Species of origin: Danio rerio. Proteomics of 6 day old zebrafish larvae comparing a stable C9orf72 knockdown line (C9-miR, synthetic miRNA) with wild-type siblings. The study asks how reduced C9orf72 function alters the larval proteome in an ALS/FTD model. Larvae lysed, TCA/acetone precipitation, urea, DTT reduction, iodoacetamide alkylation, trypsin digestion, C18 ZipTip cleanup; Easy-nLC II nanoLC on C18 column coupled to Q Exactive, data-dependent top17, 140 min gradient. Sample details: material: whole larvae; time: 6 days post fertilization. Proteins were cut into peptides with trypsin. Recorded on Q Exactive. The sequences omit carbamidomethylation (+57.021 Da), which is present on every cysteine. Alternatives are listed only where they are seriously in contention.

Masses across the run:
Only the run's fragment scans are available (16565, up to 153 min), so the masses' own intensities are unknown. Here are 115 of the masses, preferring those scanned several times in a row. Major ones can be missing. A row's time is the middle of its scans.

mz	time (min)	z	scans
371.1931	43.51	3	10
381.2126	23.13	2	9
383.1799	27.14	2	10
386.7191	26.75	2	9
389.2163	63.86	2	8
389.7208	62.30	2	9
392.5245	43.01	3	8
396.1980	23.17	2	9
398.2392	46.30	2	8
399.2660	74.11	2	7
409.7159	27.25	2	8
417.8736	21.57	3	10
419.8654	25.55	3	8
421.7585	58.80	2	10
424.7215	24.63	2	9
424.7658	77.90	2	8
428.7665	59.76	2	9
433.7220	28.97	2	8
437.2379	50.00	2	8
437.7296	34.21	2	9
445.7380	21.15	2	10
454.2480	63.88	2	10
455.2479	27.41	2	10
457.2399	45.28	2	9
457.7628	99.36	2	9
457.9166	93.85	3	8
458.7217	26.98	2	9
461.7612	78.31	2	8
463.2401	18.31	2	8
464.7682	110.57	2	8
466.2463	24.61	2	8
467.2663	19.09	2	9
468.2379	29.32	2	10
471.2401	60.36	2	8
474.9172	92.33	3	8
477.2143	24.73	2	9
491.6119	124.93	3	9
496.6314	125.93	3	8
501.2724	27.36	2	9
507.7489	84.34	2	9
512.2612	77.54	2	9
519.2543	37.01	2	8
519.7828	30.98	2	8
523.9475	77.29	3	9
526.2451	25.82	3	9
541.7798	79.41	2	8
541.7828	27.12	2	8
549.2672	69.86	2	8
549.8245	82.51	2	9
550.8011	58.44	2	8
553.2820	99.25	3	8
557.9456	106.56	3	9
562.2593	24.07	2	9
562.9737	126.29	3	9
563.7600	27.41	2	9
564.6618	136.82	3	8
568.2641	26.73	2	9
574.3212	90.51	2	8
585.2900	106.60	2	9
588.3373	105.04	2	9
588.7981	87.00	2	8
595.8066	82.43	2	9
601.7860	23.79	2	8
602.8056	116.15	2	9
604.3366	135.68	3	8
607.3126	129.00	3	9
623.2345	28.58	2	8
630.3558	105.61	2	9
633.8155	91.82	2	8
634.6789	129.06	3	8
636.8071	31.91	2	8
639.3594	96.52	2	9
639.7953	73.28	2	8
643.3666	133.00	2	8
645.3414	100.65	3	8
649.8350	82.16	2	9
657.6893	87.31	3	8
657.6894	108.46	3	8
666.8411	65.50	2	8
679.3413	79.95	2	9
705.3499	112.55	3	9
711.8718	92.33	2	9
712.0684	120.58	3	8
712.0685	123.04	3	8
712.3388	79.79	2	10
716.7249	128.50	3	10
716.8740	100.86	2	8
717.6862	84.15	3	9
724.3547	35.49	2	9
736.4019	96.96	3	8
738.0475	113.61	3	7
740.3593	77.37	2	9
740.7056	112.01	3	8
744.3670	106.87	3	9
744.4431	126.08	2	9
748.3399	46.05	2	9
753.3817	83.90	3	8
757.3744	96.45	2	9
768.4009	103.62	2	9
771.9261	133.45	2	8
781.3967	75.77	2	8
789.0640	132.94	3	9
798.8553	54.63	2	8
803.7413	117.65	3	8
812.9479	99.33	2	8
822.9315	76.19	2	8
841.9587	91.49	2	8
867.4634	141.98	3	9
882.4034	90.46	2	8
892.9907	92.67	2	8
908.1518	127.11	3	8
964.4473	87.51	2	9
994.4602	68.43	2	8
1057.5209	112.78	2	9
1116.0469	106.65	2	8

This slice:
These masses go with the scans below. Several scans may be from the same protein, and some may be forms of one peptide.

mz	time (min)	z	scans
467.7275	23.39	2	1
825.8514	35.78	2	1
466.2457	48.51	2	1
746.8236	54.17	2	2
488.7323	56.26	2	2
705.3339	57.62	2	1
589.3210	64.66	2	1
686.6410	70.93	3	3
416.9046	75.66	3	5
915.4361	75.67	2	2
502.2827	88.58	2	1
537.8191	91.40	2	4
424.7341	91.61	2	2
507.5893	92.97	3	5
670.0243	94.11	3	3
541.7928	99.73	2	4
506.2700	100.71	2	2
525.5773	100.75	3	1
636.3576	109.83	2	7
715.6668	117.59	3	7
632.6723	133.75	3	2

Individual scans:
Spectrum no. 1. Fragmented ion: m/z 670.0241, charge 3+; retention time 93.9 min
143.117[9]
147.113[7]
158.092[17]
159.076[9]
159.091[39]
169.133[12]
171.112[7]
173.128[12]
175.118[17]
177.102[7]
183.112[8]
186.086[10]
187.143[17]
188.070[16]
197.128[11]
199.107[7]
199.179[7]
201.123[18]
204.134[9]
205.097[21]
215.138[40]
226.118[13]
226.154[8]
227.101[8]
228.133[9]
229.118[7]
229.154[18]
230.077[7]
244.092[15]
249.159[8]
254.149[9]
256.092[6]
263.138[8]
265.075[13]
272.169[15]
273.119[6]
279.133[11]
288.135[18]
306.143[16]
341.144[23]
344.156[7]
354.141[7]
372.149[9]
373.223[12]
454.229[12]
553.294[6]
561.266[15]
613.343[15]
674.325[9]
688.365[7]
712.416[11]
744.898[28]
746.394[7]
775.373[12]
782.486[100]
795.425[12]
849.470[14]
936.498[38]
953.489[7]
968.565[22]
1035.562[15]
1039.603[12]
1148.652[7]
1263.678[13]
Call: FGTITPQDLVSHVQNVPR
How sure: 0.99
From: Kelch-like protein 31 (klhl31, Q6Q7X9)
Peak identities:
143.117[9] ?
147.113[7] ?
158.092[17] y1-NH3
159.076[9] ?
159.091[39] ?
169.133[12] ?
171.112[7] ?
173.128[12] ?
175.118[17] y1
177.102[7] a2
183.112[8] ?
186.086[10] ?
187.143[17] ?
188.070[16] ?
197.128[11] ?
199.107[7] ?
199.179[7] ?
201.123[18] ?
204.134[9] ?
205.097[21] b2
215.138[40] ?
226.118[13] ?
226.154[8] ?
227.101[8] ?
228.133[9] ?
229.118[7] ?
229.154[18] ?
230.077[7] ?
244.092[15] ?
249.159[8] ?
254.149[9] ?
256.092[6] ?
263.138[8] ?
265.075[13] ?
272.169[15] y2
273.119[6] ?
279.133[11] ?
288.135[18] b3-H2O
306.143[16] b3
341.144[23] PQD internal
344.156[7] ?
354.141[7] ?
372.149[9] ?
373.223[12] ?
454.229[12] PQDL internal
553.294[6] PQDLV internal
561.266[15] ?
613.343[15] y5
674.325[9] ?
688.365[7] ?
712.416[11] y6
744.898[28] y13 2+
746.394[7] ?
775.373[12] ?
782.486[100] ?
795.425[12] y14 2+
849.470[14] y7
936.498[38] y8
953.489[7] ?
968.565[22] ?
1035.562[15] y9
1039.603[12] ?
1148.652[7] y10
1263.678[13] y11

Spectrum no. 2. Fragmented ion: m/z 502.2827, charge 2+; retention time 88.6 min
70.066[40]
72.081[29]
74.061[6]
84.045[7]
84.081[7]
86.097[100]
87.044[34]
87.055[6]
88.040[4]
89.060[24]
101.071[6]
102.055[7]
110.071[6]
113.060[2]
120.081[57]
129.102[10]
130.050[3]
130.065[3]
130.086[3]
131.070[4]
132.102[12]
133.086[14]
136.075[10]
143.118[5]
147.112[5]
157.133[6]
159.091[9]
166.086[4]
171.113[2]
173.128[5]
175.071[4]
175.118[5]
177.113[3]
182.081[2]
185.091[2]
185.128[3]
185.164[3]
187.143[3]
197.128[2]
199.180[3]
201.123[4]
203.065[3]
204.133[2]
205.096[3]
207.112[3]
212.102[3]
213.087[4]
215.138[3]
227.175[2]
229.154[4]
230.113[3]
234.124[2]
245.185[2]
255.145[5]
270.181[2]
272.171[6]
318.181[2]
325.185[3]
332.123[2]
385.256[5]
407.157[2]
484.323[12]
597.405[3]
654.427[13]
Call: DSFGLVLPR
How sure: 0.99
From: Pre-rRNA-processing protein TSR1 homolog (tsr1, E7FCX4)
Peak identities:
70.066[40] P immonium
72.081[29] V immonium
74.061[6] ?
84.045[7] ?
84.081[7] ?
86.097[100] L/I immonium
87.044[34] ?
87.055[6] ?
88.040[4] a1
89.060[24] ?
101.071[6] ?
102.055[7] ?
110.071[6] ?
113.060[2] ?
120.081[57] F immonium
129.102[10] ?
130.050[3] ?
130.065[3] ?
130.086[3] ?
131.070[4] ?
132.102[12] ?
133.086[14] ?
136.075[10] ?
143.118[5] GL-CO internal
147.112[5] ?
157.133[6] ?
159.091[9] ?
166.086[4] ?
171.113[2] GL internal
173.128[5] ?
175.071[4] a2
175.118[5] y1
177.113[3] ?
182.081[2] ?
185.091[2] ?
185.128[3] ?
185.164[3] ?
187.143[3] ?
197.128[2] ?
199.180[3] ?
201.123[4] ?
203.065[3] b2
204.133[2] ?
205.096[3] FG internal
207.112[3] ?
212.102[3] ?
213.087[4] ?
215.138[3] ?
227.175[2] ?
229.154[4] ?
230.113[3] ?
234.124[2] ?
245.185[2] ?
255.145[5] y2-NH3
270.181[2] GLV internal
272.171[6] y2
318.181[2] FGL internal
325.185[3] ?
332.123[2] b3-H2O
385.256[5] y3
407.157[2] b4
484.323[12] y4
597.405[3] y5
654.427[13] y6

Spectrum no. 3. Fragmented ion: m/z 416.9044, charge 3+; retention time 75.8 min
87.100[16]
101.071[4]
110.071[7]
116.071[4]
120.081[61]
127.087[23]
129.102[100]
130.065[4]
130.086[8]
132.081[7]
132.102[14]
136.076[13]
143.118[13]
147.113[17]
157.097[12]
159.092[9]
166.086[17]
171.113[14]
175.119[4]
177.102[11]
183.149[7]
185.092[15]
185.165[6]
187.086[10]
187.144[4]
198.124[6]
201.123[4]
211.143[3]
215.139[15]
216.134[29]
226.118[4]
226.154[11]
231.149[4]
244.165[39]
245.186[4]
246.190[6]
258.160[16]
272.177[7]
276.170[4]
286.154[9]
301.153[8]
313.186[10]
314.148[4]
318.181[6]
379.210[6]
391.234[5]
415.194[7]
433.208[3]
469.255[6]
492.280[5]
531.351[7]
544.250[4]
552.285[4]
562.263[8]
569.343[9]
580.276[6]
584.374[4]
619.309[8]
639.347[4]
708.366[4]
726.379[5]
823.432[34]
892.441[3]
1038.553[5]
Call: LPSKPSFTFPK
How sure: 0.99
From: Chondroitin sulfate proteoglycan 5 isoform X1 (cspg5a, A0A8M3B1Y9)
Peak identities:
87.100[16] ?
101.071[4] ?
110.071[7] ?
116.071[4] ?
120.081[61] F immonium
127.087[23] ?
129.102[100] y1-H2O
130.065[4] ?
130.086[8] y1-NH3
132.081[7] ?
132.102[14] ?
136.076[13] ?
143.118[13] ?
147.113[17] y1
157.097[12] ?
159.092[9] ?
166.086[17] ?
171.113[14] ?
175.119[4] ?
177.102[11] ?
183.149[7] a2
185.092[15] ?
185.165[6] ?
187.086[10] ?
187.144[4] ?
198.124[6] ?
201.123[4] ?
211.143[3] b2
215.139[15] ?
216.134[29] ?
226.118[4] ?
226.154[11] y2-H2O
231.149[4] ?
244.165[39] y2
245.186[4] ?
246.190[6] ?
258.160[16] ?
272.177[7] ?
276.170[4] ?
286.154[9] ?
301.153[8] ?
313.186[10] PSK internal
314.148[4] ?
318.181[6] ?
379.210[6] b7 2+
391.234[5] y3
415.194[7] ?
433.208[3] PSFT internal
469.255[6] ?
492.280[5] y4
531.351[7] ?
544.250[4] ?
552.285[4] ?
562.263[8] ?
569.343[9] ?
580.276[6] PSFTF internal
584.374[4] ?
619.309[8] ?
639.347[4] y5
708.366[4] y6-H2O
726.379[5] y6
823.432[34] y7
892.441[3] ?
1038.553[5] y9

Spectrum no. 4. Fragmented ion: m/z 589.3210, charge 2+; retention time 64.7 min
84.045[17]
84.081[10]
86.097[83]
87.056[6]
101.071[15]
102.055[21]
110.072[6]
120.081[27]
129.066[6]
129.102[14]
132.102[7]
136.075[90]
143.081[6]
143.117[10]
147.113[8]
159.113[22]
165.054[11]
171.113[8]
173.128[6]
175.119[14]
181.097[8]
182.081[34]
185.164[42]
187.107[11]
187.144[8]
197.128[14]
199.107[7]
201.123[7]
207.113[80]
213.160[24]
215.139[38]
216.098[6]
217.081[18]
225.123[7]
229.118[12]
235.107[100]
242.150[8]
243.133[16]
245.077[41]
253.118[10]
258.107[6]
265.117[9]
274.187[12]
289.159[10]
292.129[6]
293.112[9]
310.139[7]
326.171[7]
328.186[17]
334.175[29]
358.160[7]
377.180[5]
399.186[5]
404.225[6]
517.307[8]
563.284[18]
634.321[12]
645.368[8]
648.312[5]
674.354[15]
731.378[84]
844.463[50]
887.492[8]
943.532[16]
Call: AYVLGGSQLGGR
How sure: 0.99
From: Kelch-like protein 31 (klhl31, Q6Q7X9)
Peak identities:
84.045[17] Q-NH3 immonium
84.081[10] ?
86.097[83] L/I immonium
87.056[6] ?
101.071[15] Q immonium
102.055[21] ?
110.072[6] ?
120.081[27] ?
129.066[6] ?
129.102[14] ?
132.102[7] ?
136.075[90] Y immonium
143.081[6] ?
143.117[10] LG-CO internal
147.113[8] ?
159.113[22] ?
165.054[11] ?
171.113[8] LG internal
173.128[6] ?
175.119[14] y1
181.097[8] ?
182.081[34] ?
185.164[42] VL-CO internal
187.107[11] ?
187.144[8] ?
197.128[14] ?
199.107[7] ?
201.123[7] ?
207.113[80] a2
213.160[24] VL internal
215.139[38] ?
216.098[6] SQ internal
217.081[18] ?
225.123[7] ?
229.118[12] ?
235.107[100] b2
242.150[8] QL internal
243.133[16] ?
245.077[41] ?
253.118[10] ?
258.107[6] ?
265.117[9] ?
274.187[12] ?
289.159[10] y3
292.129[6] ?
293.112[9] ?
310.139[7] ?
326.171[7] ?
328.186[17] ?
334.175[29] b3
358.160[7] ?
377.180[5] ?
399.186[5] ?
404.225[6] ?
517.307[8] ?
563.284[18] ?
634.321[12] ?
645.368[8] ?
648.312[5] ?
674.354[15] y7
731.378[84] y8
844.463[50] y9
887.492[8] ?
943.532[16] y10

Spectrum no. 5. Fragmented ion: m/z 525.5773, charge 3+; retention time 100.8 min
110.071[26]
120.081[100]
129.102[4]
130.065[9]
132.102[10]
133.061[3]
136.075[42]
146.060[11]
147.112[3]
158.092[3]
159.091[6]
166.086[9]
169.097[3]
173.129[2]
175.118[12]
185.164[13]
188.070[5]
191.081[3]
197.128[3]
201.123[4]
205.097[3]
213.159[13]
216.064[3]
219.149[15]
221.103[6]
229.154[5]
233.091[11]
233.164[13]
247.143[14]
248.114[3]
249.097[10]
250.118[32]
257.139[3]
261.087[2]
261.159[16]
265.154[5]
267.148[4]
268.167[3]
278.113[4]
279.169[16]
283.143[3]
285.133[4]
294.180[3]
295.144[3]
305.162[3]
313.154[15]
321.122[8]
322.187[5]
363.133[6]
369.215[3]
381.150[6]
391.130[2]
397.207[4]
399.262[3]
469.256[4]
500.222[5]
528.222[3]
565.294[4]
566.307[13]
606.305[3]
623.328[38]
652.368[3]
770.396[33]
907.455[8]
Call: NYFDQHFGPFFR
How sure: 0.99
From: NPC intracellular cholesterol transporter 1 isoform X1 (npc1, A0A2R8Q2J0)
Peak identities:
110.071[26] H immonium
120.081[100] F immonium
129.102[4] ?
130.065[9] ?
132.102[10] ?
133.061[3] ?
136.075[42] Y immonium
146.060[11] ?
147.112[3] ?
158.092[3] y1-NH3
159.091[6] ?
166.086[9] ?
169.097[3] ?
173.129[2] ?
175.118[12] y1
185.164[13] ?
188.070[5] ?
191.081[3] ?
197.128[3] ?
201.123[4] ?
205.097[3] FG internal
213.159[13] ?
216.064[3] ?
219.149[15] ?
221.103[6] ?
229.154[5] ?
233.091[11] ?
233.164[13] ?
247.143[14] ?
248.114[3] ?
249.097[10] ?
250.118[32] a2
257.139[3] HF-CO internal
261.087[2] b2-NH3
261.159[16] ?
265.154[5] ?
267.148[4] FF-CO internal
268.167[3] ?
278.113[4] b2
279.169[16] ?
283.143[3] ?
285.133[4] HF internal
294.180[3] ?
295.144[3] FF internal
305.162[3] y2-NH3
313.154[15] ?
321.122[8] ?
322.187[5] y2
363.133[6] ?
369.215[3] ?
381.150[6] DQH internal
391.130[2] ?
397.207[4] ?
399.262[3] ?
469.256[4] y3
500.222[5] ?
528.222[3] FDQH internal
565.294[4] ?
566.307[13] y4
606.305[3] y5-NH3
623.328[38] y5
652.368[3] ?
770.396[33] y6
907.455[8] y7

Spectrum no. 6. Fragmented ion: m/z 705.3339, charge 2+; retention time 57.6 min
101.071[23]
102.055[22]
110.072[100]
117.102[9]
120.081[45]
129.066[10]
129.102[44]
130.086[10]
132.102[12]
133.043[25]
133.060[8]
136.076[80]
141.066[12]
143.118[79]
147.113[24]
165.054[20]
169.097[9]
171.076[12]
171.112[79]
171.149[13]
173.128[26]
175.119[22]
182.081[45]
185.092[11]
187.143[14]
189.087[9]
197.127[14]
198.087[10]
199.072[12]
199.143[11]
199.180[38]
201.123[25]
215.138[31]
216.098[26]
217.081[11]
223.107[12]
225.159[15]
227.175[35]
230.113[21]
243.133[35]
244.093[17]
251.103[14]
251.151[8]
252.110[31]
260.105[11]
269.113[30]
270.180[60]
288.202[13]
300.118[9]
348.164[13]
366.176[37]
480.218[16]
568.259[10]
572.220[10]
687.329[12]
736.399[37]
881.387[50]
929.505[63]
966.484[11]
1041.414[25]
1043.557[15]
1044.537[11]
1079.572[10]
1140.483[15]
Call: AVVVCPTDEEYK
How sure: 0.99
From: Heterogeneous nuclear ribonucleoprotein U isoform X1 (hnrnpua, E7F3J2)
Peak identities:
101.071[23] ?
102.055[22] E immonium
110.072[100] ?
117.102[9] ?
120.081[45] ?
129.066[10] ?
129.102[44] y1-H2O
130.086[10] y1-NH3
132.102[12] ?
133.043[25] C(cam) immonium
133.060[8] ?
136.076[80] Y immonium
141.066[12] ?
143.118[79] a2
147.113[24] y1
165.054[20] ?
169.097[9] ?
171.076[12] ?
171.112[79] b2
171.149[13] ?
173.128[26] ?
175.119[22] ?
182.081[45] ?
185.092[11] ?
187.143[14] ?
189.087[9] ?
197.127[14] ?
198.087[10] ?
199.072[12] ?
199.143[11] ?
199.180[38] ?
201.123[25] ?
215.138[31] ?
216.098[26] ?
217.081[11] ?
223.107[12] ?
225.159[15] ?
227.175[35] ?
230.113[21] ?
243.133[35] ?
244.093[17] ?
251.103[14] ?
251.151[8] ?
252.110[31] ?
260.105[11] ?
269.113[30] ?
270.180[60] b3
288.202[13] ?
300.118[9] ?
348.164[13] ?
366.176[37] ?
480.218[16] ?
568.259[10] y4
572.220[10] PTDEE internal
687.329[12] ?
736.399[37] ?
881.387[50] y7
929.505[63] ?
966.484[11] ?
1041.414[25] y8
1043.557[15] ?
1044.537[11] ?
1079.572[10] ?
1140.483[15] y9

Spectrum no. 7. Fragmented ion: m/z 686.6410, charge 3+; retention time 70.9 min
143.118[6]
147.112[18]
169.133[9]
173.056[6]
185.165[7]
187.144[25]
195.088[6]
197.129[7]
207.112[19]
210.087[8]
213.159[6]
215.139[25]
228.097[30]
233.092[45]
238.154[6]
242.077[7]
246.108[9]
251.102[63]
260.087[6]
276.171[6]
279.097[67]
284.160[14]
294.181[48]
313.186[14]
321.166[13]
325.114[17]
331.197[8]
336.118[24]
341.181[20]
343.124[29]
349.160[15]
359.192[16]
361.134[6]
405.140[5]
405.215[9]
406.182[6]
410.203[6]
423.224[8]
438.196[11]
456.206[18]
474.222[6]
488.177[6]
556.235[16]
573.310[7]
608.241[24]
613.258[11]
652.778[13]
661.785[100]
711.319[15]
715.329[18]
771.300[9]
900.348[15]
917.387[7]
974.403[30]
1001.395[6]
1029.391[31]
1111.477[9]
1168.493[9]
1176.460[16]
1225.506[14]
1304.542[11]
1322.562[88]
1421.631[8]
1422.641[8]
Call: YDGSTIVPGGHGSDYEEFK
How sure: 0.99
From: Coactosin-like protein (cotl1, Q6PFT7)
Peak identities:
143.118[6] ?
147.112[18] y1
169.133[9] VP-CO internal
173.056[6] DG internal
185.165[7] IV-CO internal
187.144[25] TI-CO internal
195.088[6] GH internal
197.129[7] VP internal
207.112[19] ?
210.087[8] ?
213.159[6] IV internal
215.139[25] TI internal
228.097[30] GST-H2O internal
233.092[45] ?
238.154[6] ?
242.077[7] DGS-H2O internal
246.108[9] GST internal
251.102[63] a2
260.087[6] DGS internal
276.171[6] y2-H2O
279.097[67] b2
284.160[14] ?
294.181[48] y2
313.186[14] ?
321.166[13] ?
325.114[17] ?
331.197[8] ?
336.118[24] b3
341.181[20] ?
343.124[29] ?
349.160[15] y5-H2O 2+
359.192[16] GSTI internal
361.134[6] DGST internal
405.140[5] b4-H2O
405.215[9] y3-H2O
406.182[6] PGGHG internal
410.203[6] ?
423.224[8] y3
438.196[11] ?
456.206[18] ?
474.222[6] ?
488.177[6] ?
556.235[16] y9 2+
573.310[7] ?
608.241[24] ?
613.258[11] y11 2+
652.778[13] y12-H2O 2+
661.785[100] y12 2+
711.319[15] y13 2+
715.329[18] y5
771.300[9] ?
900.348[15] ?
917.387[7] y7
974.403[30] y8
1001.395[6] ?
1029.391[31] ?
1111.477[9] y9
1168.493[9] y10
1176.460[16] ?
1225.506[14] y11
1304.542[11] y12-H2O
1322.562[88] y12
1421.631[8] y13
1422.641[8] y13 isotope

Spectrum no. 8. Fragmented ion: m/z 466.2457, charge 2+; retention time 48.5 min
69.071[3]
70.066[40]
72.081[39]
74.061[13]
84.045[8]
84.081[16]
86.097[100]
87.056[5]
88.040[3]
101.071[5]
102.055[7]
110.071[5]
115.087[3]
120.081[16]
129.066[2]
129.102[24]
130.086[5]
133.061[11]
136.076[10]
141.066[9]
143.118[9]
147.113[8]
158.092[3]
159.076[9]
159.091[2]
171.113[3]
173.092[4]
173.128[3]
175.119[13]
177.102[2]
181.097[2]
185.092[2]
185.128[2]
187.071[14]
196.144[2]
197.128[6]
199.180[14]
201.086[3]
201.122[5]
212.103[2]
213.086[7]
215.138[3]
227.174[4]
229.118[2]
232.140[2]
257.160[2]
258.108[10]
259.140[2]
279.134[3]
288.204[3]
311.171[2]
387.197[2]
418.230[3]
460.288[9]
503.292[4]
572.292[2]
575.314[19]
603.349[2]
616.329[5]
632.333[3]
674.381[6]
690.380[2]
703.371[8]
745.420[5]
Call: ADAVDSVVR
How sure: 0.85
From: Staphylococcal nuclease domain-containing protein 1 (snd1, Q7ZT42)
Peak identities:
69.071[3] ?
70.066[40] ?
72.081[39] V immonium
74.061[13] ?
84.045[8] ?
84.081[16] ?
86.097[100] ?
87.056[5] ?
88.040[3] D immonium
101.071[5] ?
102.055[7] ?
110.071[5] ?
115.087[3] ?
120.081[16] ?
129.066[2] ?
129.102[24] ?
130.086[5] ?
133.061[11] ?
136.076[10] ?
141.066[9] ?
143.118[9] ?
147.113[8] ?
158.092[3] y1-NH3
159.076[9] a2
159.091[2] ?
171.113[3] ?
173.092[4] ?
173.128[3] ?
175.119[13] y1
177.102[2] ?
181.097[2] ?
185.092[2] ?
185.128[2] ?
187.071[14] b2
196.144[2] ?
197.128[6] ?
199.180[14] ?
201.086[3] ?
201.122[5] ?
212.103[2] ?
213.086[7] ?
215.138[3] ?
227.174[4] ?
229.118[2] ?
232.140[2] ?
257.160[2] y2-NH3
258.108[10] b3
259.140[2] ?
279.134[3] ?
288.204[3] ?
311.171[2] ?
387.197[2] ?
418.230[3] ?
460.288[9] y4
503.292[4] ?
572.292[2] ?
575.314[19] y5
603.349[2] ?
616.329[5] ?
632.333[3] ?
674.381[6] y6
690.380[2] ?
703.371[8] ?
745.420[5] y7

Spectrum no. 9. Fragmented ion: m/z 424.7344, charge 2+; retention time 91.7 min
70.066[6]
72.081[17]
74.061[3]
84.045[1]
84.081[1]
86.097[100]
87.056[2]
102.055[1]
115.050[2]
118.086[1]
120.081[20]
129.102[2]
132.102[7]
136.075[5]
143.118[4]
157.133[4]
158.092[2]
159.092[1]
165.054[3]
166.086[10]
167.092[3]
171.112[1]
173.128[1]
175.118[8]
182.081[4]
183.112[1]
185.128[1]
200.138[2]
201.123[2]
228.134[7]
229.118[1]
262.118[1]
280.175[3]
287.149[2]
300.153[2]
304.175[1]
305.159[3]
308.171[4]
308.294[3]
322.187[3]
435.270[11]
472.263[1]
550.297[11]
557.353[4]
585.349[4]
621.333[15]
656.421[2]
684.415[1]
Call: GGLADLFR
How sure: 0.99
From: Sorting and assembly machinery component 50 homolog B (samm50b, Q5U3I0)
Peak identities:
70.066[6] ?
72.081[17] ?
74.061[3] ?
84.045[1] ?
84.081[1] ?
86.097[100] L/I immonium
87.056[2] a2
102.055[1] ?
115.050[2] b2
118.086[1] ?
120.081[20] F immonium
129.102[2] ?
132.102[7] ?
136.075[5] ?
143.118[4] GL-CO internal
157.133[4] LA-CO internal
158.092[2] y1-NH3
159.092[1] ?
165.054[3] ?
166.086[10] ?
167.092[3] ?
171.112[1] GL internal
173.128[1] ?
175.118[8] y1
182.081[4] ?
183.112[1] ?
185.128[1] LA internal
200.138[2] a3
201.123[2] DL-CO internal
228.134[7] b3
229.118[1] DL internal
262.118[1] ?
280.175[3] ?
287.149[2] ?
300.153[2] LAD internal
304.175[1] y2-H2O
305.159[3] y2-NH3
308.171[4] ?
308.294[3] ?
322.187[3] y2
435.270[11] y3
472.263[1] ?
550.297[11] y4
557.353[4] ?
585.349[4] ?
621.333[15] y5
656.421[2] ?
684.415[1] ?

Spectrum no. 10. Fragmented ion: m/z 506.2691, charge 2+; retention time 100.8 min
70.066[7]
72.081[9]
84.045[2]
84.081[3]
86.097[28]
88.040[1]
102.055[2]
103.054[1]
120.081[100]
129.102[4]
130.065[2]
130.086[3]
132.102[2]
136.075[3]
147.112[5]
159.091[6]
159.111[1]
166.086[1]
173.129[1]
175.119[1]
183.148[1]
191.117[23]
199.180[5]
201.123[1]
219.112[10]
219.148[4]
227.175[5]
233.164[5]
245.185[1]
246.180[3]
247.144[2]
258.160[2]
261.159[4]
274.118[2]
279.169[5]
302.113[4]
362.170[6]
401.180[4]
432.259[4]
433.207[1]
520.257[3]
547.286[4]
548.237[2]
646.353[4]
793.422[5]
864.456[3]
Call: FAFVDWVK
How sure: 0.99
From: Regucalcin (rgn, Q6TLF6)
Peak identities:
70.066[7] ?
72.081[9] V immonium
84.045[2] ?
84.081[3] K-NH3 immonium
86.097[28] ?
88.040[1] D immonium
102.055[2] ?
103.054[1] ?
120.081[100] F immonium
129.102[4] y1-H2O
130.065[2] ?
130.086[3] y1-NH3
132.102[2] ?
136.075[3] ?
147.112[5] y1
159.091[6] W immonium
159.111[1] ?
166.086[1] ?
173.129[1] ?
175.119[1] ?
183.148[1] ?
191.117[23] a2
199.180[5] ?
201.123[1] ?
219.112[10] b2
219.148[4] FV-CO internal
227.175[5] ?
233.164[5] ?
245.185[1] ?
246.180[3] y2
247.144[2] FV internal
258.160[2] ?
261.159[4] ?
274.118[2] DW-CO internal
279.169[5] ?
302.113[4] DW internal
362.170[6] FVD internal
401.180[4] VDW internal
432.259[4] y3
433.207[1] AFVD internal
520.257[3] ?
547.286[4] y4
548.237[2] ?
646.353[4] y5
793.422[5] y6
864.456[3] y7

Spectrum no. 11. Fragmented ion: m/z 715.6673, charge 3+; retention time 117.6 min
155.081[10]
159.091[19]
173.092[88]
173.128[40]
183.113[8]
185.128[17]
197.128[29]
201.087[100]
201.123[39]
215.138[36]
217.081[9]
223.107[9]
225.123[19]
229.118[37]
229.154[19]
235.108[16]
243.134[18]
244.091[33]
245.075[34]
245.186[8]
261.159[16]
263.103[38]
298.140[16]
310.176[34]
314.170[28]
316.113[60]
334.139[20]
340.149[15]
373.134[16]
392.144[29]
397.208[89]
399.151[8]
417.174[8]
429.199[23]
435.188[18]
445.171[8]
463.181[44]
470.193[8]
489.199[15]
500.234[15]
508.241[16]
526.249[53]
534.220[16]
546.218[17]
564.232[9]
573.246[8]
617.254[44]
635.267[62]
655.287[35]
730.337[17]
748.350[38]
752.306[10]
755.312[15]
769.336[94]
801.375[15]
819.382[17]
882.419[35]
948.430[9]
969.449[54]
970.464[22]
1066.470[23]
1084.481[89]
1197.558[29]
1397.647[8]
Call: TAFDEAIAELDSLNEESYK
How sure: 0.99
From: Tyrosine 3-monooxygenase/tryptophan 5-monooxygenase activation protein, beta polypeptide like (ywhabl, Q6PC82)
Peak identities:
155.081[10] b2-H2O
159.091[19] ?
173.092[88] b2
173.128[40] SL-CO internal
183.113[8] SL-H2O internal
185.128[17] AI internal
197.128[29] ?
201.087[100] EA internal
201.123[39] SL internal
215.138[36] EL-CO internal
217.081[9] ES internal
223.107[9] ?
225.123[19] EL-H2O internal
229.118[37] LD internal
229.154[19] ?
235.108[16] FD-CO internal
243.134[18] EL internal
244.091[33] NE internal
245.075[34] DE internal
245.186[8] ?
261.159[16] ?
263.103[38] FD internal
298.140[16] ?
310.176[34] y2
314.170[28] EAI internal
316.113[60] DEA internal
334.139[20] AFD internal
340.149[15] ?
373.134[16] NEE internal
392.144[29] FDE internal
397.208[89] y3
399.151[8] ?
417.174[8] b4-H2O
429.199[23] DEAI internal
435.188[18] b4
445.171[8] ?
463.181[44] AFDE internal
470.193[8] ?
489.199[15] ?
500.234[15] ?
508.241[16] y4-H2O
526.249[53] y4
534.220[16] ?
546.218[17] b5-H2O
564.232[9] b5
573.246[8] ?
617.254[44] b6-H2O
635.267[62] b6
655.287[35] y5
730.337[17] b7-H2O
748.350[38] b7
752.306[10] y6-NH3
755.312[15] ?
769.336[94] y6
801.375[15] b8-H2O
819.382[17] b8
882.419[35] y7
948.430[9] b9
969.449[54] y8
970.464[22] ?
1066.470[23] y9-H2O
1084.481[89] y9
1197.558[29] y10
1397.647[8] y12

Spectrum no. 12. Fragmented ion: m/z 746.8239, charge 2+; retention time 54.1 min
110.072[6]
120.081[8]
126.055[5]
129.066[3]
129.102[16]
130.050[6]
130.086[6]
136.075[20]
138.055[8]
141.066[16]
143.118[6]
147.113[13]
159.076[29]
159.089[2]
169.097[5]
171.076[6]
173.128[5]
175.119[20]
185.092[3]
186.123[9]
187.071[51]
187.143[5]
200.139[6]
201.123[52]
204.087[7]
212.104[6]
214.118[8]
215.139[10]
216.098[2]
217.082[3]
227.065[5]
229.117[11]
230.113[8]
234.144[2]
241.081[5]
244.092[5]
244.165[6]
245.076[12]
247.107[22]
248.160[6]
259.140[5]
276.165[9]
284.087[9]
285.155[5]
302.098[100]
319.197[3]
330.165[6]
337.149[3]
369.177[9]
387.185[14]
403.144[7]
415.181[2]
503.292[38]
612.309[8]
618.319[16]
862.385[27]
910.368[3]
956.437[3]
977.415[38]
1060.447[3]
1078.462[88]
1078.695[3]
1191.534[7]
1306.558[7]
Call: GEDITDDEDGGITR
How sure: 0.99
From: peptidylprolyl isomerase (fkbp4, F8W2D1)
Peak identities:
110.072[6] ?
120.081[8] ?
126.055[5] ?
129.066[3] ?
129.102[16] ?
130.050[6] ?
130.086[6] ?
136.075[20] ?
138.055[8] ?
141.066[16] ?
143.118[6] ?
147.113[13] ?
159.076[29] a2
159.089[2] ?
169.097[5] ?
171.076[6] ?
173.128[5] ?
175.119[20] y1
185.092[3] ?
186.123[9] ?
187.071[51] b2
187.143[5] IT-CO internal
200.139[6] ?
201.123[52] DI-CO internal
204.087[7] ?
212.104[6] ?
214.118[8] ?
215.139[10] IT internal
216.098[2] ?
217.082[3] TD internal
227.065[5] ED-H2O internal
229.117[11] DI internal
230.113[8] ?
234.144[2] ?
241.081[5] ?
244.092[5] ?
244.165[6] ?
245.076[12] ED internal
247.107[22] ?
248.160[6] ?
259.140[5] y2-NH3
276.165[9] y2
284.087[9] b3-H2O
285.155[5] ?
302.098[100] b3
319.197[3] ?
330.165[6] DIT internal
337.149[3] ?
369.177[9] ?
387.185[14] a4
403.144[7] ?
415.181[2] b4
503.292[38] y5
612.309[8] ?
618.319[16] y6
862.385[27] y8
910.368[3] ?
956.437[3] ?
977.415[38] y9
1060.447[3] y10-H2O
1078.462[88] y10
1078.695[3] ?
1191.534[7] ?
1306.558[7] ?

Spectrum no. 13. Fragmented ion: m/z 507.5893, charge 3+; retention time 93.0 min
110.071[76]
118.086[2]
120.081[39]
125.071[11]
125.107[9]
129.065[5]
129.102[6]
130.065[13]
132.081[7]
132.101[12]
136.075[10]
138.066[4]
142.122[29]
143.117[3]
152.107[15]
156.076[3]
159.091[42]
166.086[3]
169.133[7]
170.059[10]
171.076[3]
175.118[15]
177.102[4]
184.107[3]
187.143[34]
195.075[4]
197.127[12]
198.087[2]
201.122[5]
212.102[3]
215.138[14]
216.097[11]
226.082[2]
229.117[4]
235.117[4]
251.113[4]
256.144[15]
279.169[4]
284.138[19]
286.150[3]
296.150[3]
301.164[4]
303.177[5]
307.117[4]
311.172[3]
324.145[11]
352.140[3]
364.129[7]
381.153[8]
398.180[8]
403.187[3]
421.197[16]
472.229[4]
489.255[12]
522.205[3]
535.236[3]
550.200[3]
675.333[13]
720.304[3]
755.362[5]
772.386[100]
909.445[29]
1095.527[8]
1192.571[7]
Call: LTNPWHPWWQR
How sure: 0.99
From: Alpha-amylase (amy2al2, Q6DHR7)
Peak identities:
110.071[76] H immonium
118.086[2] ?
120.081[39] ?
125.071[11] ?
125.107[9] ?
129.065[5] ?
129.102[6] ?
130.065[13] ?
132.081[7] ?
132.101[12] ?
136.075[10] ?
138.066[4] ?
142.122[29] ?
143.117[3] ?
152.107[15] ?
156.076[3] ?
159.091[42] W immonium
166.086[3] ?
169.133[7] ?
170.059[10] ?
171.076[3] ?
175.118[15] y1
177.102[4] ?
184.107[3] NP-CO internal
187.143[34] a2
195.075[4] ?
197.127[12] b2-H2O
198.087[2] TN-H2O internal
201.122[5] ?
212.102[3] NP internal
215.138[14] b2
216.097[11] TN internal
226.082[2] ?
229.117[4] ?
235.117[4] HP internal
251.113[4] ?
256.144[15] PW-CO internal
279.169[4] ?
284.138[19] PW internal
286.150[3] y2-NH3
296.150[3] WH-CO internal
301.164[4] ?
303.177[5] y2
307.117[4] ?
311.172[3] b3-H2O
324.145[11] WH internal
352.140[3] ?
364.129[7] ?
381.153[8] ?
398.180[8] NPW internal
403.187[3] ?
421.197[16] PWH internal
472.229[4] y3-NH3
489.255[12] y3
522.205[3] ?
535.236[3] NPWH internal
550.200[3] ?
675.333[13] y4
720.304[3] ?
755.362[5] y5-NH3
772.386[100] y5
909.445[29] y6
1095.527[8] y7
1192.571[7] y8

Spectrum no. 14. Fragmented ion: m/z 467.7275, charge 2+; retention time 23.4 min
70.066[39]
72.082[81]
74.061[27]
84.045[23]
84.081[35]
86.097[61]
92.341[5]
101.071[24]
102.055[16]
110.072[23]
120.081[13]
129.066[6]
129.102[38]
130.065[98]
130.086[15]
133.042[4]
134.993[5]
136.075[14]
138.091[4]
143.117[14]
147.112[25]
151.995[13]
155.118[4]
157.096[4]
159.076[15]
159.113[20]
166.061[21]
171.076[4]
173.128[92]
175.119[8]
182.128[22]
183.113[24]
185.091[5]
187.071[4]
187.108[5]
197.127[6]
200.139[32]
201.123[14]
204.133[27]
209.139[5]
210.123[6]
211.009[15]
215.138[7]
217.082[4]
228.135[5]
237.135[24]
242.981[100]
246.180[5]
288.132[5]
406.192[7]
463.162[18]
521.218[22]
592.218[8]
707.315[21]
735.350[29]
Call: QVSVDSDGK
How sure: 0.99
From: Alpha-amylase (amy2al2, Q6DHR7)
Peak identities:
70.066[39] ?
72.082[81] V immonium
74.061[27] ?
84.045[23] Q-NH3 immonium
84.081[35] K-NH3 immonium
86.097[61] ?
92.341[5] ?
101.071[24] a1
102.055[16] ?
110.072[23] ?
120.081[13] ?
129.066[6] ?
129.102[38] y1-H2O
130.065[98] ?
130.086[15] y1-NH3
133.042[4] ?
134.993[5] ?
136.075[14] ?
138.091[4] ?
143.117[14] ?
147.112[25] y1
151.995[13] ?
155.118[4] ?
157.096[4] ?
159.076[15] ?
159.113[20] ?
166.061[21] ?
171.076[4] ?
173.128[92] ?
175.119[8] ?
182.128[22] ?
183.113[24] ?
185.091[5] ?
187.071[4] ?
187.108[5] y2-NH3
197.127[6] ?
200.139[32] a2
201.123[14] ?
204.133[27] y2
209.139[5] ?
210.123[6] b2-H2O
211.009[15] ?
215.138[7] ?
217.082[4] ?
228.135[5] b2
237.135[24] ?
242.981[100] ?
246.180[5] ?
288.132[5] ?
406.192[7] y4
463.162[18] ?
521.218[22] y5
592.218[8] ?
707.315[21] y7
735.350[29] ?

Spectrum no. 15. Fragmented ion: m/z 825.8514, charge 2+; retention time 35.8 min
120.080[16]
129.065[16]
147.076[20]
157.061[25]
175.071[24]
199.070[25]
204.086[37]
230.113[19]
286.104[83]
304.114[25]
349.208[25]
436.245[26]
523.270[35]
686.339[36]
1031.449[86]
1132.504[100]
Call: SSESQTSEEYSSTTK
How sure: 0.99
From: Xin actin-binding repeat-containing 2a (xirp2a, F8W4U4)
Peak identities:
120.080[16] ?
129.065[16] ?
147.076[20] a2
157.061[25] b2-H2O
175.071[24] b2
199.070[25] ?
204.086[37] ?
230.113[19] QT internal
286.104[83] b3-H2O
304.114[25] b3
349.208[25] y3
436.245[26] y4
523.270[35] y5
686.339[36] y6
1031.449[86] y9
1132.504[100] y10

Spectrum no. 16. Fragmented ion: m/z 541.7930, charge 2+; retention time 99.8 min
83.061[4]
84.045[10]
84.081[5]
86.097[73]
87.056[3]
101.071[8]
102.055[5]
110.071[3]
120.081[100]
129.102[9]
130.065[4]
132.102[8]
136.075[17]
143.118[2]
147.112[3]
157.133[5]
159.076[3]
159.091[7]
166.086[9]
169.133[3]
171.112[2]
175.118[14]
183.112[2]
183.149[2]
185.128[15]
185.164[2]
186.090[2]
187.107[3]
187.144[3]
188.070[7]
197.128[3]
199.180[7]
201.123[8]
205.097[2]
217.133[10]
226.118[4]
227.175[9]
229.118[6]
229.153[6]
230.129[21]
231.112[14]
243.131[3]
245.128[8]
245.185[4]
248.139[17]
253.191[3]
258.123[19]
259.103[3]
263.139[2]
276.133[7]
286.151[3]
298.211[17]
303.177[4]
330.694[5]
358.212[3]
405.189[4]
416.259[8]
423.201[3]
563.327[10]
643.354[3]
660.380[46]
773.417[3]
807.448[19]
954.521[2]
Call: QFFPFLQR
How sure: 0.99
From: Staphylococcal nuclease domain-containing protein 1 (snd1, Q7ZT42)
Peak identities:
83.061[4] ?
84.045[10] Q-NH3 immonium
84.081[5] ?
86.097[73] L/I immonium
87.056[3] ?
101.071[8] a1
102.055[5] ?
110.071[3] ?
120.081[100] F immonium
129.102[9] ?
130.065[4] ?
132.102[8] ?
136.075[17] ?
143.118[2] ?
147.112[3] ?
157.133[5] ?
159.076[3] ?
159.091[7] ?
166.086[9] ?
169.133[3] ?
171.112[2] ?
175.118[14] y1
183.112[2] ?
183.149[2] ?
185.128[15] ?
185.164[2] ?
186.090[2] ?
187.107[3] ?
187.144[3] ?
188.070[7] ?
197.128[3] ?
199.180[7] ?
201.123[8] ?
205.097[2] ?
217.133[10] FP-CO internal
226.118[4] ?
227.175[9] ?
229.118[6] ?
229.153[6] ?
230.129[21] ?
231.112[14] ?
243.131[3] ?
245.128[8] FP internal
245.185[4] ?
248.139[17] a2
253.191[3] ?
258.123[19] b2-H2O
259.103[3] b2-NH3
263.139[2] ?
276.133[7] b2
286.151[3] y2-NH3
298.211[17] ?
303.177[4] y2
330.694[5] y5 2+
358.212[3] PFL internal
405.189[4] b3-H2O
416.259[8] y3
423.201[3] b3
563.327[10] y4
643.354[3] y5-NH3
660.380[46] y5
773.417[3] ?
807.448[19] y6
954.521[2] y7

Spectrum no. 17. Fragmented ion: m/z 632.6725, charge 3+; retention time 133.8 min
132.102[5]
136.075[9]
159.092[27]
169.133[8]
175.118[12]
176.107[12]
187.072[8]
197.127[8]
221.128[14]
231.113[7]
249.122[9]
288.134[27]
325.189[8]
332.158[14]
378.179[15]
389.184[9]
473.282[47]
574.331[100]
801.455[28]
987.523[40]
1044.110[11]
Call: FTFITWIGENITGLQR
How sure: 0.90
From: Coactosin-like protein (cotl1, Q6PFT7)
Peak identities:
132.102[5] ?
136.075[9] ?
159.092[27] W immonium
169.133[8] ?
175.118[12] y1
176.107[12] ?
187.072[8] GE internal
197.127[8] ?
221.128[14] a2
231.113[7] b2-H2O
249.122[9] b2
288.134[27] TW internal
325.189[8] ?
332.158[14] ?
378.179[15] b3-H2O
389.184[9] ?
473.282[47] y4
574.331[100] y5
801.455[28] y7
987.523[40] y9
1044.110[11] ?

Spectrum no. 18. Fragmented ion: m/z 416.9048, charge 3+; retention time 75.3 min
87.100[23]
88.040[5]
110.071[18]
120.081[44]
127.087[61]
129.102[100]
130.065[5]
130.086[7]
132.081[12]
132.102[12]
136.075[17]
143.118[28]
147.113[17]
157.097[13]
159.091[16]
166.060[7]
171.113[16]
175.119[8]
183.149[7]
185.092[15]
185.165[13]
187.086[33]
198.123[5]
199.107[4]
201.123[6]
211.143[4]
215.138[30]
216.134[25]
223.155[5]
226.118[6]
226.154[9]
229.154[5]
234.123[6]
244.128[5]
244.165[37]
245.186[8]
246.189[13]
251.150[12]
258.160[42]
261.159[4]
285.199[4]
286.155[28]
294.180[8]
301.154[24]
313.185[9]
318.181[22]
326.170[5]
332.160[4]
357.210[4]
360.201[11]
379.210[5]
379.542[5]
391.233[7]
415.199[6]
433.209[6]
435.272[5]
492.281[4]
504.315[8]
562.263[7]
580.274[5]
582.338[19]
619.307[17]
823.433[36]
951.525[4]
Same precursor as scan 3 and at about the same time. The peaks in common include that scan's b2, y1, y2, y3, y4 and y7.
Call: LPSKPSFTFPK
How sure: 0.99
From: Chondroitin sulfate proteoglycan 5 isoform X1 (cspg5a, A0A8M3B1Y9)
Peak identities:
87.100[23] ?
88.040[5] ?
110.071[18] ?
120.081[44] F immonium
127.087[61] ?
129.102[100] y1-H2O
130.065[5] ?
130.086[7] y1-NH3
132.081[12] ?
132.102[12] ?
136.075[17] ?
143.118[28] ?
147.113[17] y1
157.097[13] ?
159.091[16] ?
166.060[7] ?
171.113[16] ?
175.119[8] ?
183.149[7] a2
185.092[15] ?
185.165[13] ?
187.086[33] ?
198.123[5] ?
199.107[4] ?
201.123[6] ?
211.143[4] b2
215.138[30] ?
216.134[25] ?
223.155[5] ?
226.118[6] ?
226.154[9] y2-H2O
229.154[5] ?
234.123[6] ?
244.128[5] ?
244.165[37] y2
245.186[8] ?
246.189[13] ?
251.150[12] ?
258.160[42] ?
261.159[4] ?
285.199[4] ?
286.155[28] ?
294.180[8] ?
301.154[24] ?
313.185[9] ?
318.181[22] ?
326.170[5] ?
332.160[4] ?
357.210[4] ?
360.201[11] ?
379.210[5] y10 3+
379.542[5] y10 3+ isotope
391.233[7] y3
415.199[6] ?
433.209[6] ?
435.272[5] ?
492.281[4] y4
504.315[8] ?
562.263[7] ?
580.274[5] ?
582.338[19] ?
619.307[17] ?
823.433[36] y7
951.525[4] y8

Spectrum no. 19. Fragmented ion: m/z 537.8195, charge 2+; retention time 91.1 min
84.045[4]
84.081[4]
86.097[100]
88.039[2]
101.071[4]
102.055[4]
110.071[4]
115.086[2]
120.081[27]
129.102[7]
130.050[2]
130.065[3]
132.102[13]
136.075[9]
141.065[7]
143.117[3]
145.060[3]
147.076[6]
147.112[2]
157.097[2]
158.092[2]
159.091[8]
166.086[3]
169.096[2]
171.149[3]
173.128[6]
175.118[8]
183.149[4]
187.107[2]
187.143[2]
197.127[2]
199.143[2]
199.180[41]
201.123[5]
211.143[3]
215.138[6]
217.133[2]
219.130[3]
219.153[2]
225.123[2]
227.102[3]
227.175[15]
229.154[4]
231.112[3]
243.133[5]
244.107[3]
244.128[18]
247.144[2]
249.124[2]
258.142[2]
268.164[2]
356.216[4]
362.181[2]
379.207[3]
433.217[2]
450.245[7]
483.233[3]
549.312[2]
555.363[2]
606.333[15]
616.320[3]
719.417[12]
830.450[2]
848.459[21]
Call: LIELGVAGFR
How sure: 0.99
From: Alpha-amylase (amy2al2, Q6DHR7)
Peak identities:
84.045[4] E-H2O immonium
84.081[4] ?
86.097[100] L/I immonium
88.039[2] ?
101.071[4] ?
102.055[4] E immonium
110.071[4] ?
115.086[2] ?
120.081[27] F immonium
129.102[7] GV-CO internal
130.050[2] ?
130.065[3] ?
132.102[13] ?
136.075[9] ?
141.065[7] ?
143.117[3] ?
145.060[3] ?
147.076[6] ?
147.112[2] ?
157.097[2] GV internal
158.092[2] y1-NH3
159.091[8] ?
166.086[3] ?
169.096[2] ?
171.149[3] ?
173.128[6] ?
175.118[8] y1
183.149[4] ?
187.107[2] ?
187.143[2] ?
197.127[2] ?
199.143[2] ?
199.180[41] a2
201.123[5] ?
211.143[3] ?
215.138[6] IE-CO internal
217.133[2] ?
219.130[3] ?
219.153[2] ?
225.123[2] IE-H2O internal
227.102[3] ?
227.175[15] b2
229.154[4] ?
231.112[3] ?
243.133[5] IE internal
244.107[3] ?
244.128[18] ?
247.144[2] ?
249.124[2] ?
258.142[2] ?
268.164[2] ?
356.216[4] b3
362.181[2] y3-NH3
379.207[3] y3
433.217[2] y4-NH3
450.245[7] y4
483.233[3] ?
549.312[2] y5
555.363[2] ?
606.333[15] y6
616.320[3] ?
719.417[12] y7
830.450[2] y8-H2O
848.459[21] y8

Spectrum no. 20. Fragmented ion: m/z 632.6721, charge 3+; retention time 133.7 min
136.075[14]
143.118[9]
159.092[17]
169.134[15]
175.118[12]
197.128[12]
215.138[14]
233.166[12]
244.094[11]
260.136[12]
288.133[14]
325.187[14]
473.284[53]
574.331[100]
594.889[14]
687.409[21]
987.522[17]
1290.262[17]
The same precursor as scan 17 and at about the same time. Recurring here: scan 17's y1, y4, y5 and y9.
Call: FTFITWIGENITGLQR
How sure: 0.90
From: Coactosin-like protein (cotl1, Q6PFT7)
Peak identities:
136.075[14] ?
143.118[9] ?
159.092[17] W immonium
169.134[15] ?
175.118[12] y1
197.128[12] IT-H2O internal
215.138[14] IT internal
233.166[12] ?
244.094[11] EN internal
260.136[12] ?
288.133[14] TW internal
325.187[14] ?
473.284[53] y4
574.331[100] y5
594.889[14] ?
687.409[21] y6
987.522[17] y9
1290.262[17] ?

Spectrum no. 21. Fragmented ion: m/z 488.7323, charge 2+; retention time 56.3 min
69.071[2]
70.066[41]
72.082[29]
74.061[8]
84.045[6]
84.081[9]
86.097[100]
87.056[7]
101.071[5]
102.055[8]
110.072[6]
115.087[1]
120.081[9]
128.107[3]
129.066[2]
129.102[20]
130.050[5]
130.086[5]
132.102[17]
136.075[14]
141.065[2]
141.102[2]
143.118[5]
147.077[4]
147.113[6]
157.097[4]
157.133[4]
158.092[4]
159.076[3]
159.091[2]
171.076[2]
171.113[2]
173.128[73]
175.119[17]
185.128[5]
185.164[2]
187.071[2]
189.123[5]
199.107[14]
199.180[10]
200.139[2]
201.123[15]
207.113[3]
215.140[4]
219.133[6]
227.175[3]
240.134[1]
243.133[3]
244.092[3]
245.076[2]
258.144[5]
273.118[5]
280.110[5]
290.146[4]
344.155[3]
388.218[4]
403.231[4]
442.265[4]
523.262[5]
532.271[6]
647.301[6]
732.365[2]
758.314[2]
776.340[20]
Call: SIEDEIDR
How sure: 0.99
From: NPC intracellular cholesterol transporter 1 isoform X1 (npc1, A0A2R8Q2J0)
Peak identities:
69.071[2] ?
70.066[41] ?
72.082[29] ?
74.061[8] ?
84.045[6] E-H2O immonium
84.081[9] ?
86.097[100] L/I immonium
87.056[7] ?
101.071[5] ?
102.055[8] E immonium
110.072[6] ?
115.087[1] ?
120.081[9] ?
128.107[3] ?
129.066[2] ?
129.102[20] ?
130.050[5] ?
130.086[5] ?
132.102[17] ?
136.075[14] ?
141.065[2] ?
141.102[2] ?
143.118[5] ?
147.077[4] ?
147.113[6] ?
157.097[4] ?
157.133[4] ?
158.092[4] y1-NH3
159.076[3] ?
159.091[2] ?
171.076[2] ?
171.113[2] ?
173.128[73] a2
175.119[17] y1
185.128[5] ?
185.164[2] ?
187.071[2] ?
189.123[5] ?
199.107[14] ?
199.180[10] ?
200.139[2] ?
201.123[15] b2
207.113[3] ?
215.140[4] IE-CO internal
219.133[6] ?
227.175[3] ?
240.134[1] ?
243.133[3] IE internal
244.092[3] ?
245.076[2] ED internal
258.144[5] ?
273.118[5] y2-NH3
280.110[5] ?
290.146[4] y2
344.155[3] ?
388.218[4] ?
403.231[4] y3
442.265[4] ?
523.262[5] ?
532.271[6] y4
647.301[6] y5
732.365[2] ?
758.314[2] ?
776.340[20] y6

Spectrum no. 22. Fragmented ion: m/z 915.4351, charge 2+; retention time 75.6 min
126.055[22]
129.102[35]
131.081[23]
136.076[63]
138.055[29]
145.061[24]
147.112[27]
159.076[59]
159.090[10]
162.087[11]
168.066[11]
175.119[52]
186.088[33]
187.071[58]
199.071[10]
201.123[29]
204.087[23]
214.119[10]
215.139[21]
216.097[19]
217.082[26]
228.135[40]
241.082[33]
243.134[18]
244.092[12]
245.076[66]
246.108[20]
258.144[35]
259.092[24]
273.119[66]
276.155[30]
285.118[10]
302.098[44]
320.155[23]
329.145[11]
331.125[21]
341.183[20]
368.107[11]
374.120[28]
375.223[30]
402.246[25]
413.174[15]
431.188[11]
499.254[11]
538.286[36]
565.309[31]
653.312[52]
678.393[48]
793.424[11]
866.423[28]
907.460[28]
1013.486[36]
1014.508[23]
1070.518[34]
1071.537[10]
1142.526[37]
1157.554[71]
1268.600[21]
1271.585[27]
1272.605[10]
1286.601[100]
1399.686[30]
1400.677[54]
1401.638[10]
Call: SASGQIESYNDIYQVR
How sure: 0.99
From: Alpha-amylase (amy2al2, Q6DHR7)
Peak identities:
126.055[22] ?
129.102[35] ?
131.081[23] a2
136.076[63] Y immonium
138.055[29] ?
145.061[24] ?
147.112[27] ?
159.076[59] b2
159.090[10] ?
162.087[11] ?
168.066[11] ?
175.119[52] y1
186.088[33] ?
187.071[58] ?
199.071[10] ?
201.123[29] ?
204.087[23] ?
214.119[10] ?
215.139[21] ?
216.097[19] ASG internal
217.082[26] ?
228.135[40] ?
241.082[33] ?
243.134[18] ?
244.092[12] ?
245.076[66] ?
246.108[20] b3
258.144[35] ?
259.092[24] ?
273.119[66] SGQ internal
276.155[30] ?
285.118[10] b4-H2O
302.098[44] ?
320.155[23] ?
329.145[11] ?
331.125[21] ?
341.183[20] ?
368.107[11] ?
374.120[28] ?
375.223[30] ?
402.246[25] y3
413.174[15] b5-H2O
431.188[11] b5
499.254[11] ?
538.286[36] ?
565.309[31] y4
653.312[52] ?
678.393[48] y5
793.424[11] y6
866.423[28] ?
907.460[28] y7
1013.486[36] ?
1014.508[23] ?
1070.518[34] y8
1071.537[10] ?
1142.526[37] ?
1157.554[71] y9
1268.600[21] y10-H2O
1271.585[27] ?
1272.605[10] ?
1286.601[100] y10
1399.686[30] y11
1400.677[54] ?
1401.638[10] ?

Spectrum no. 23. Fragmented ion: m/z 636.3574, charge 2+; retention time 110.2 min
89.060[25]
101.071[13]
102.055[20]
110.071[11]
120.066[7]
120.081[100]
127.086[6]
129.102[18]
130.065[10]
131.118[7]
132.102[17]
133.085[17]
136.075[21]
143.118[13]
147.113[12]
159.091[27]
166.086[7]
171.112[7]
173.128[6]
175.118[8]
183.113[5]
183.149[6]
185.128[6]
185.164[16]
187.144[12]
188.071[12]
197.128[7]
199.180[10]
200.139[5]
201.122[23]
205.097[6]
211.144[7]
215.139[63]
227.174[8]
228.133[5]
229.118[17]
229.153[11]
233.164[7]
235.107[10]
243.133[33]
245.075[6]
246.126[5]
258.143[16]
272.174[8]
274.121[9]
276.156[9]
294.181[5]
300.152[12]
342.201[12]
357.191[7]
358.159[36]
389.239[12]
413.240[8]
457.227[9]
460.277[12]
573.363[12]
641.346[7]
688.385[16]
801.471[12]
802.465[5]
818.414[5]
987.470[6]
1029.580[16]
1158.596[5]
Call: LEDLLDLALEK
How sure: 0.99
From: Alpha-amylase (amy2al2, Q6DHR7)
Peak identities:
89.060[25] ?
101.071[13] ?
102.055[20] E immonium
110.071[11] ?
120.066[7] ?
120.081[100] ?
127.086[6] ?
129.102[18] y1-H2O
130.065[10] ?
131.118[7] ?
132.102[17] ?
133.085[17] ?
136.075[21] ?
143.118[13] ?
147.113[12] y1
159.091[27] ?
166.086[7] ?
171.112[7] ?
173.128[6] ?
175.118[8] ?
183.113[5] ?
183.149[6] ?
185.128[6] ?
185.164[16] ?
187.144[12] ?
188.071[12] ?
197.128[7] ?
199.180[10] ?
200.139[5] ?
201.122[23] ?
205.097[6] ?
211.144[7] ?
215.139[63] a2
227.174[8] ?
228.133[5] ?
229.118[17] ?
229.153[11] ?
233.164[7] ?
235.107[10] ?
243.133[33] b2
245.075[6] ?
246.126[5] ?
258.143[16] y2-H2O
272.174[8] ?
274.121[9] ?
276.156[9] y2
294.181[5] ?
300.152[12] ?
342.201[12] DLL internal
357.191[7] ?
358.159[36] b3
389.239[12] y3
413.240[8] LDLA internal
457.227[9] DLLD internal
460.277[12] y4
573.363[12] y5
641.346[7] ?
688.385[16] y6
801.471[12] y7
802.465[5] ?
818.414[5] ?
987.470[6] ?
1029.580[16] y9
1158.596[5] ?

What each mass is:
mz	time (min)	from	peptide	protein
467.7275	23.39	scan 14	QVSVDSDGK	amy2al2
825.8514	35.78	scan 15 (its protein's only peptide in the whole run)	SSESQTSEEYSSTTK	xirp2a (rests on one peptide)
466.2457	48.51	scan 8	ADAVDSVVR	snd1
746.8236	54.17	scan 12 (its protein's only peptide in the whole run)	GEDITDDEDGGITR	fkbp4 (rests on one peptide)
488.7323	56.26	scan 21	SIEDEIDR	npc1
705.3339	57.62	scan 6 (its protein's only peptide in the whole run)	AVVVCPTDEEYK	hnrnpua (rests on one peptide)
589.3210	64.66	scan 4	AYVLGGSQLGGR	klhl31
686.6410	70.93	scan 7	YDGSTIVPGGHGSDYEEFK	cotl1
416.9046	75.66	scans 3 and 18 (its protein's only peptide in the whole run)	LPSKPSFTFPK	cspg5a (rests on one peptide)
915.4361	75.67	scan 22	SASGQIESYNDIYQVR	amy2al2
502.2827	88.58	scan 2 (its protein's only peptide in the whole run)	DSFGLVLPR	tsr1 (rests on one peptide)
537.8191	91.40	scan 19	LIELGVAGFR	amy2al2
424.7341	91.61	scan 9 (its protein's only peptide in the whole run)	GGLADLFR	samm50b (rests on one peptide)
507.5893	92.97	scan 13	LTNPWHPWWQR	amy2al2
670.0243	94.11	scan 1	FGTITPQDLVSHVQNVPR	klhl31
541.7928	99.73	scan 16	QFFPFLQR	snd1
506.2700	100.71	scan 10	FAFVDWVK	rgn
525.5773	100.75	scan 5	NYFDQHFGPFFR	npc1
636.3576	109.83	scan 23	LEDLLDLALEK	amy2al2
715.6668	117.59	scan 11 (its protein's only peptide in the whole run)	TAFDEAIAELDSLNEESYK	ywhabl (rests on one peptide)
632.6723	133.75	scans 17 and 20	FTFITWIGENITGLQR	cotl1

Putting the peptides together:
- Scans 1 and 4: 2 peptides of Kelch-like protein 31 (klhl31, Q6Q7X9). These scans cover residues 261-278 and 516-527 of its 635 residues.
- Scans 5 and 21: 2 peptides of NPC intracellular cholesterol transporter 1 isoform X1 (npc1, A0A2R8Q2J0). These scans cover residues 396-407 and 610-617 of its 1277 residues.
- Scans 7, 17 and 20: 2 peptides of Coactosin-like protein (cotl1, Q6PFT7). These scans cover residues 31-49 and 76-91 of its 142 residues.
- Scans 8 and 16: 2 peptides of Staphylococcal nuclease domain-containing protein 1 (snd1, Q7ZT42). These scans cover residues 519-526 and 814-822 of its 897 residues.
- Scans 13, 14, 19, 22 and 23: 5 peptides of Alpha-amylase (amy2al2, Q6DHR7). These scans cover residues 66-76, 158-173, 177-187, 201-210 and 482-490 of its 512 residues.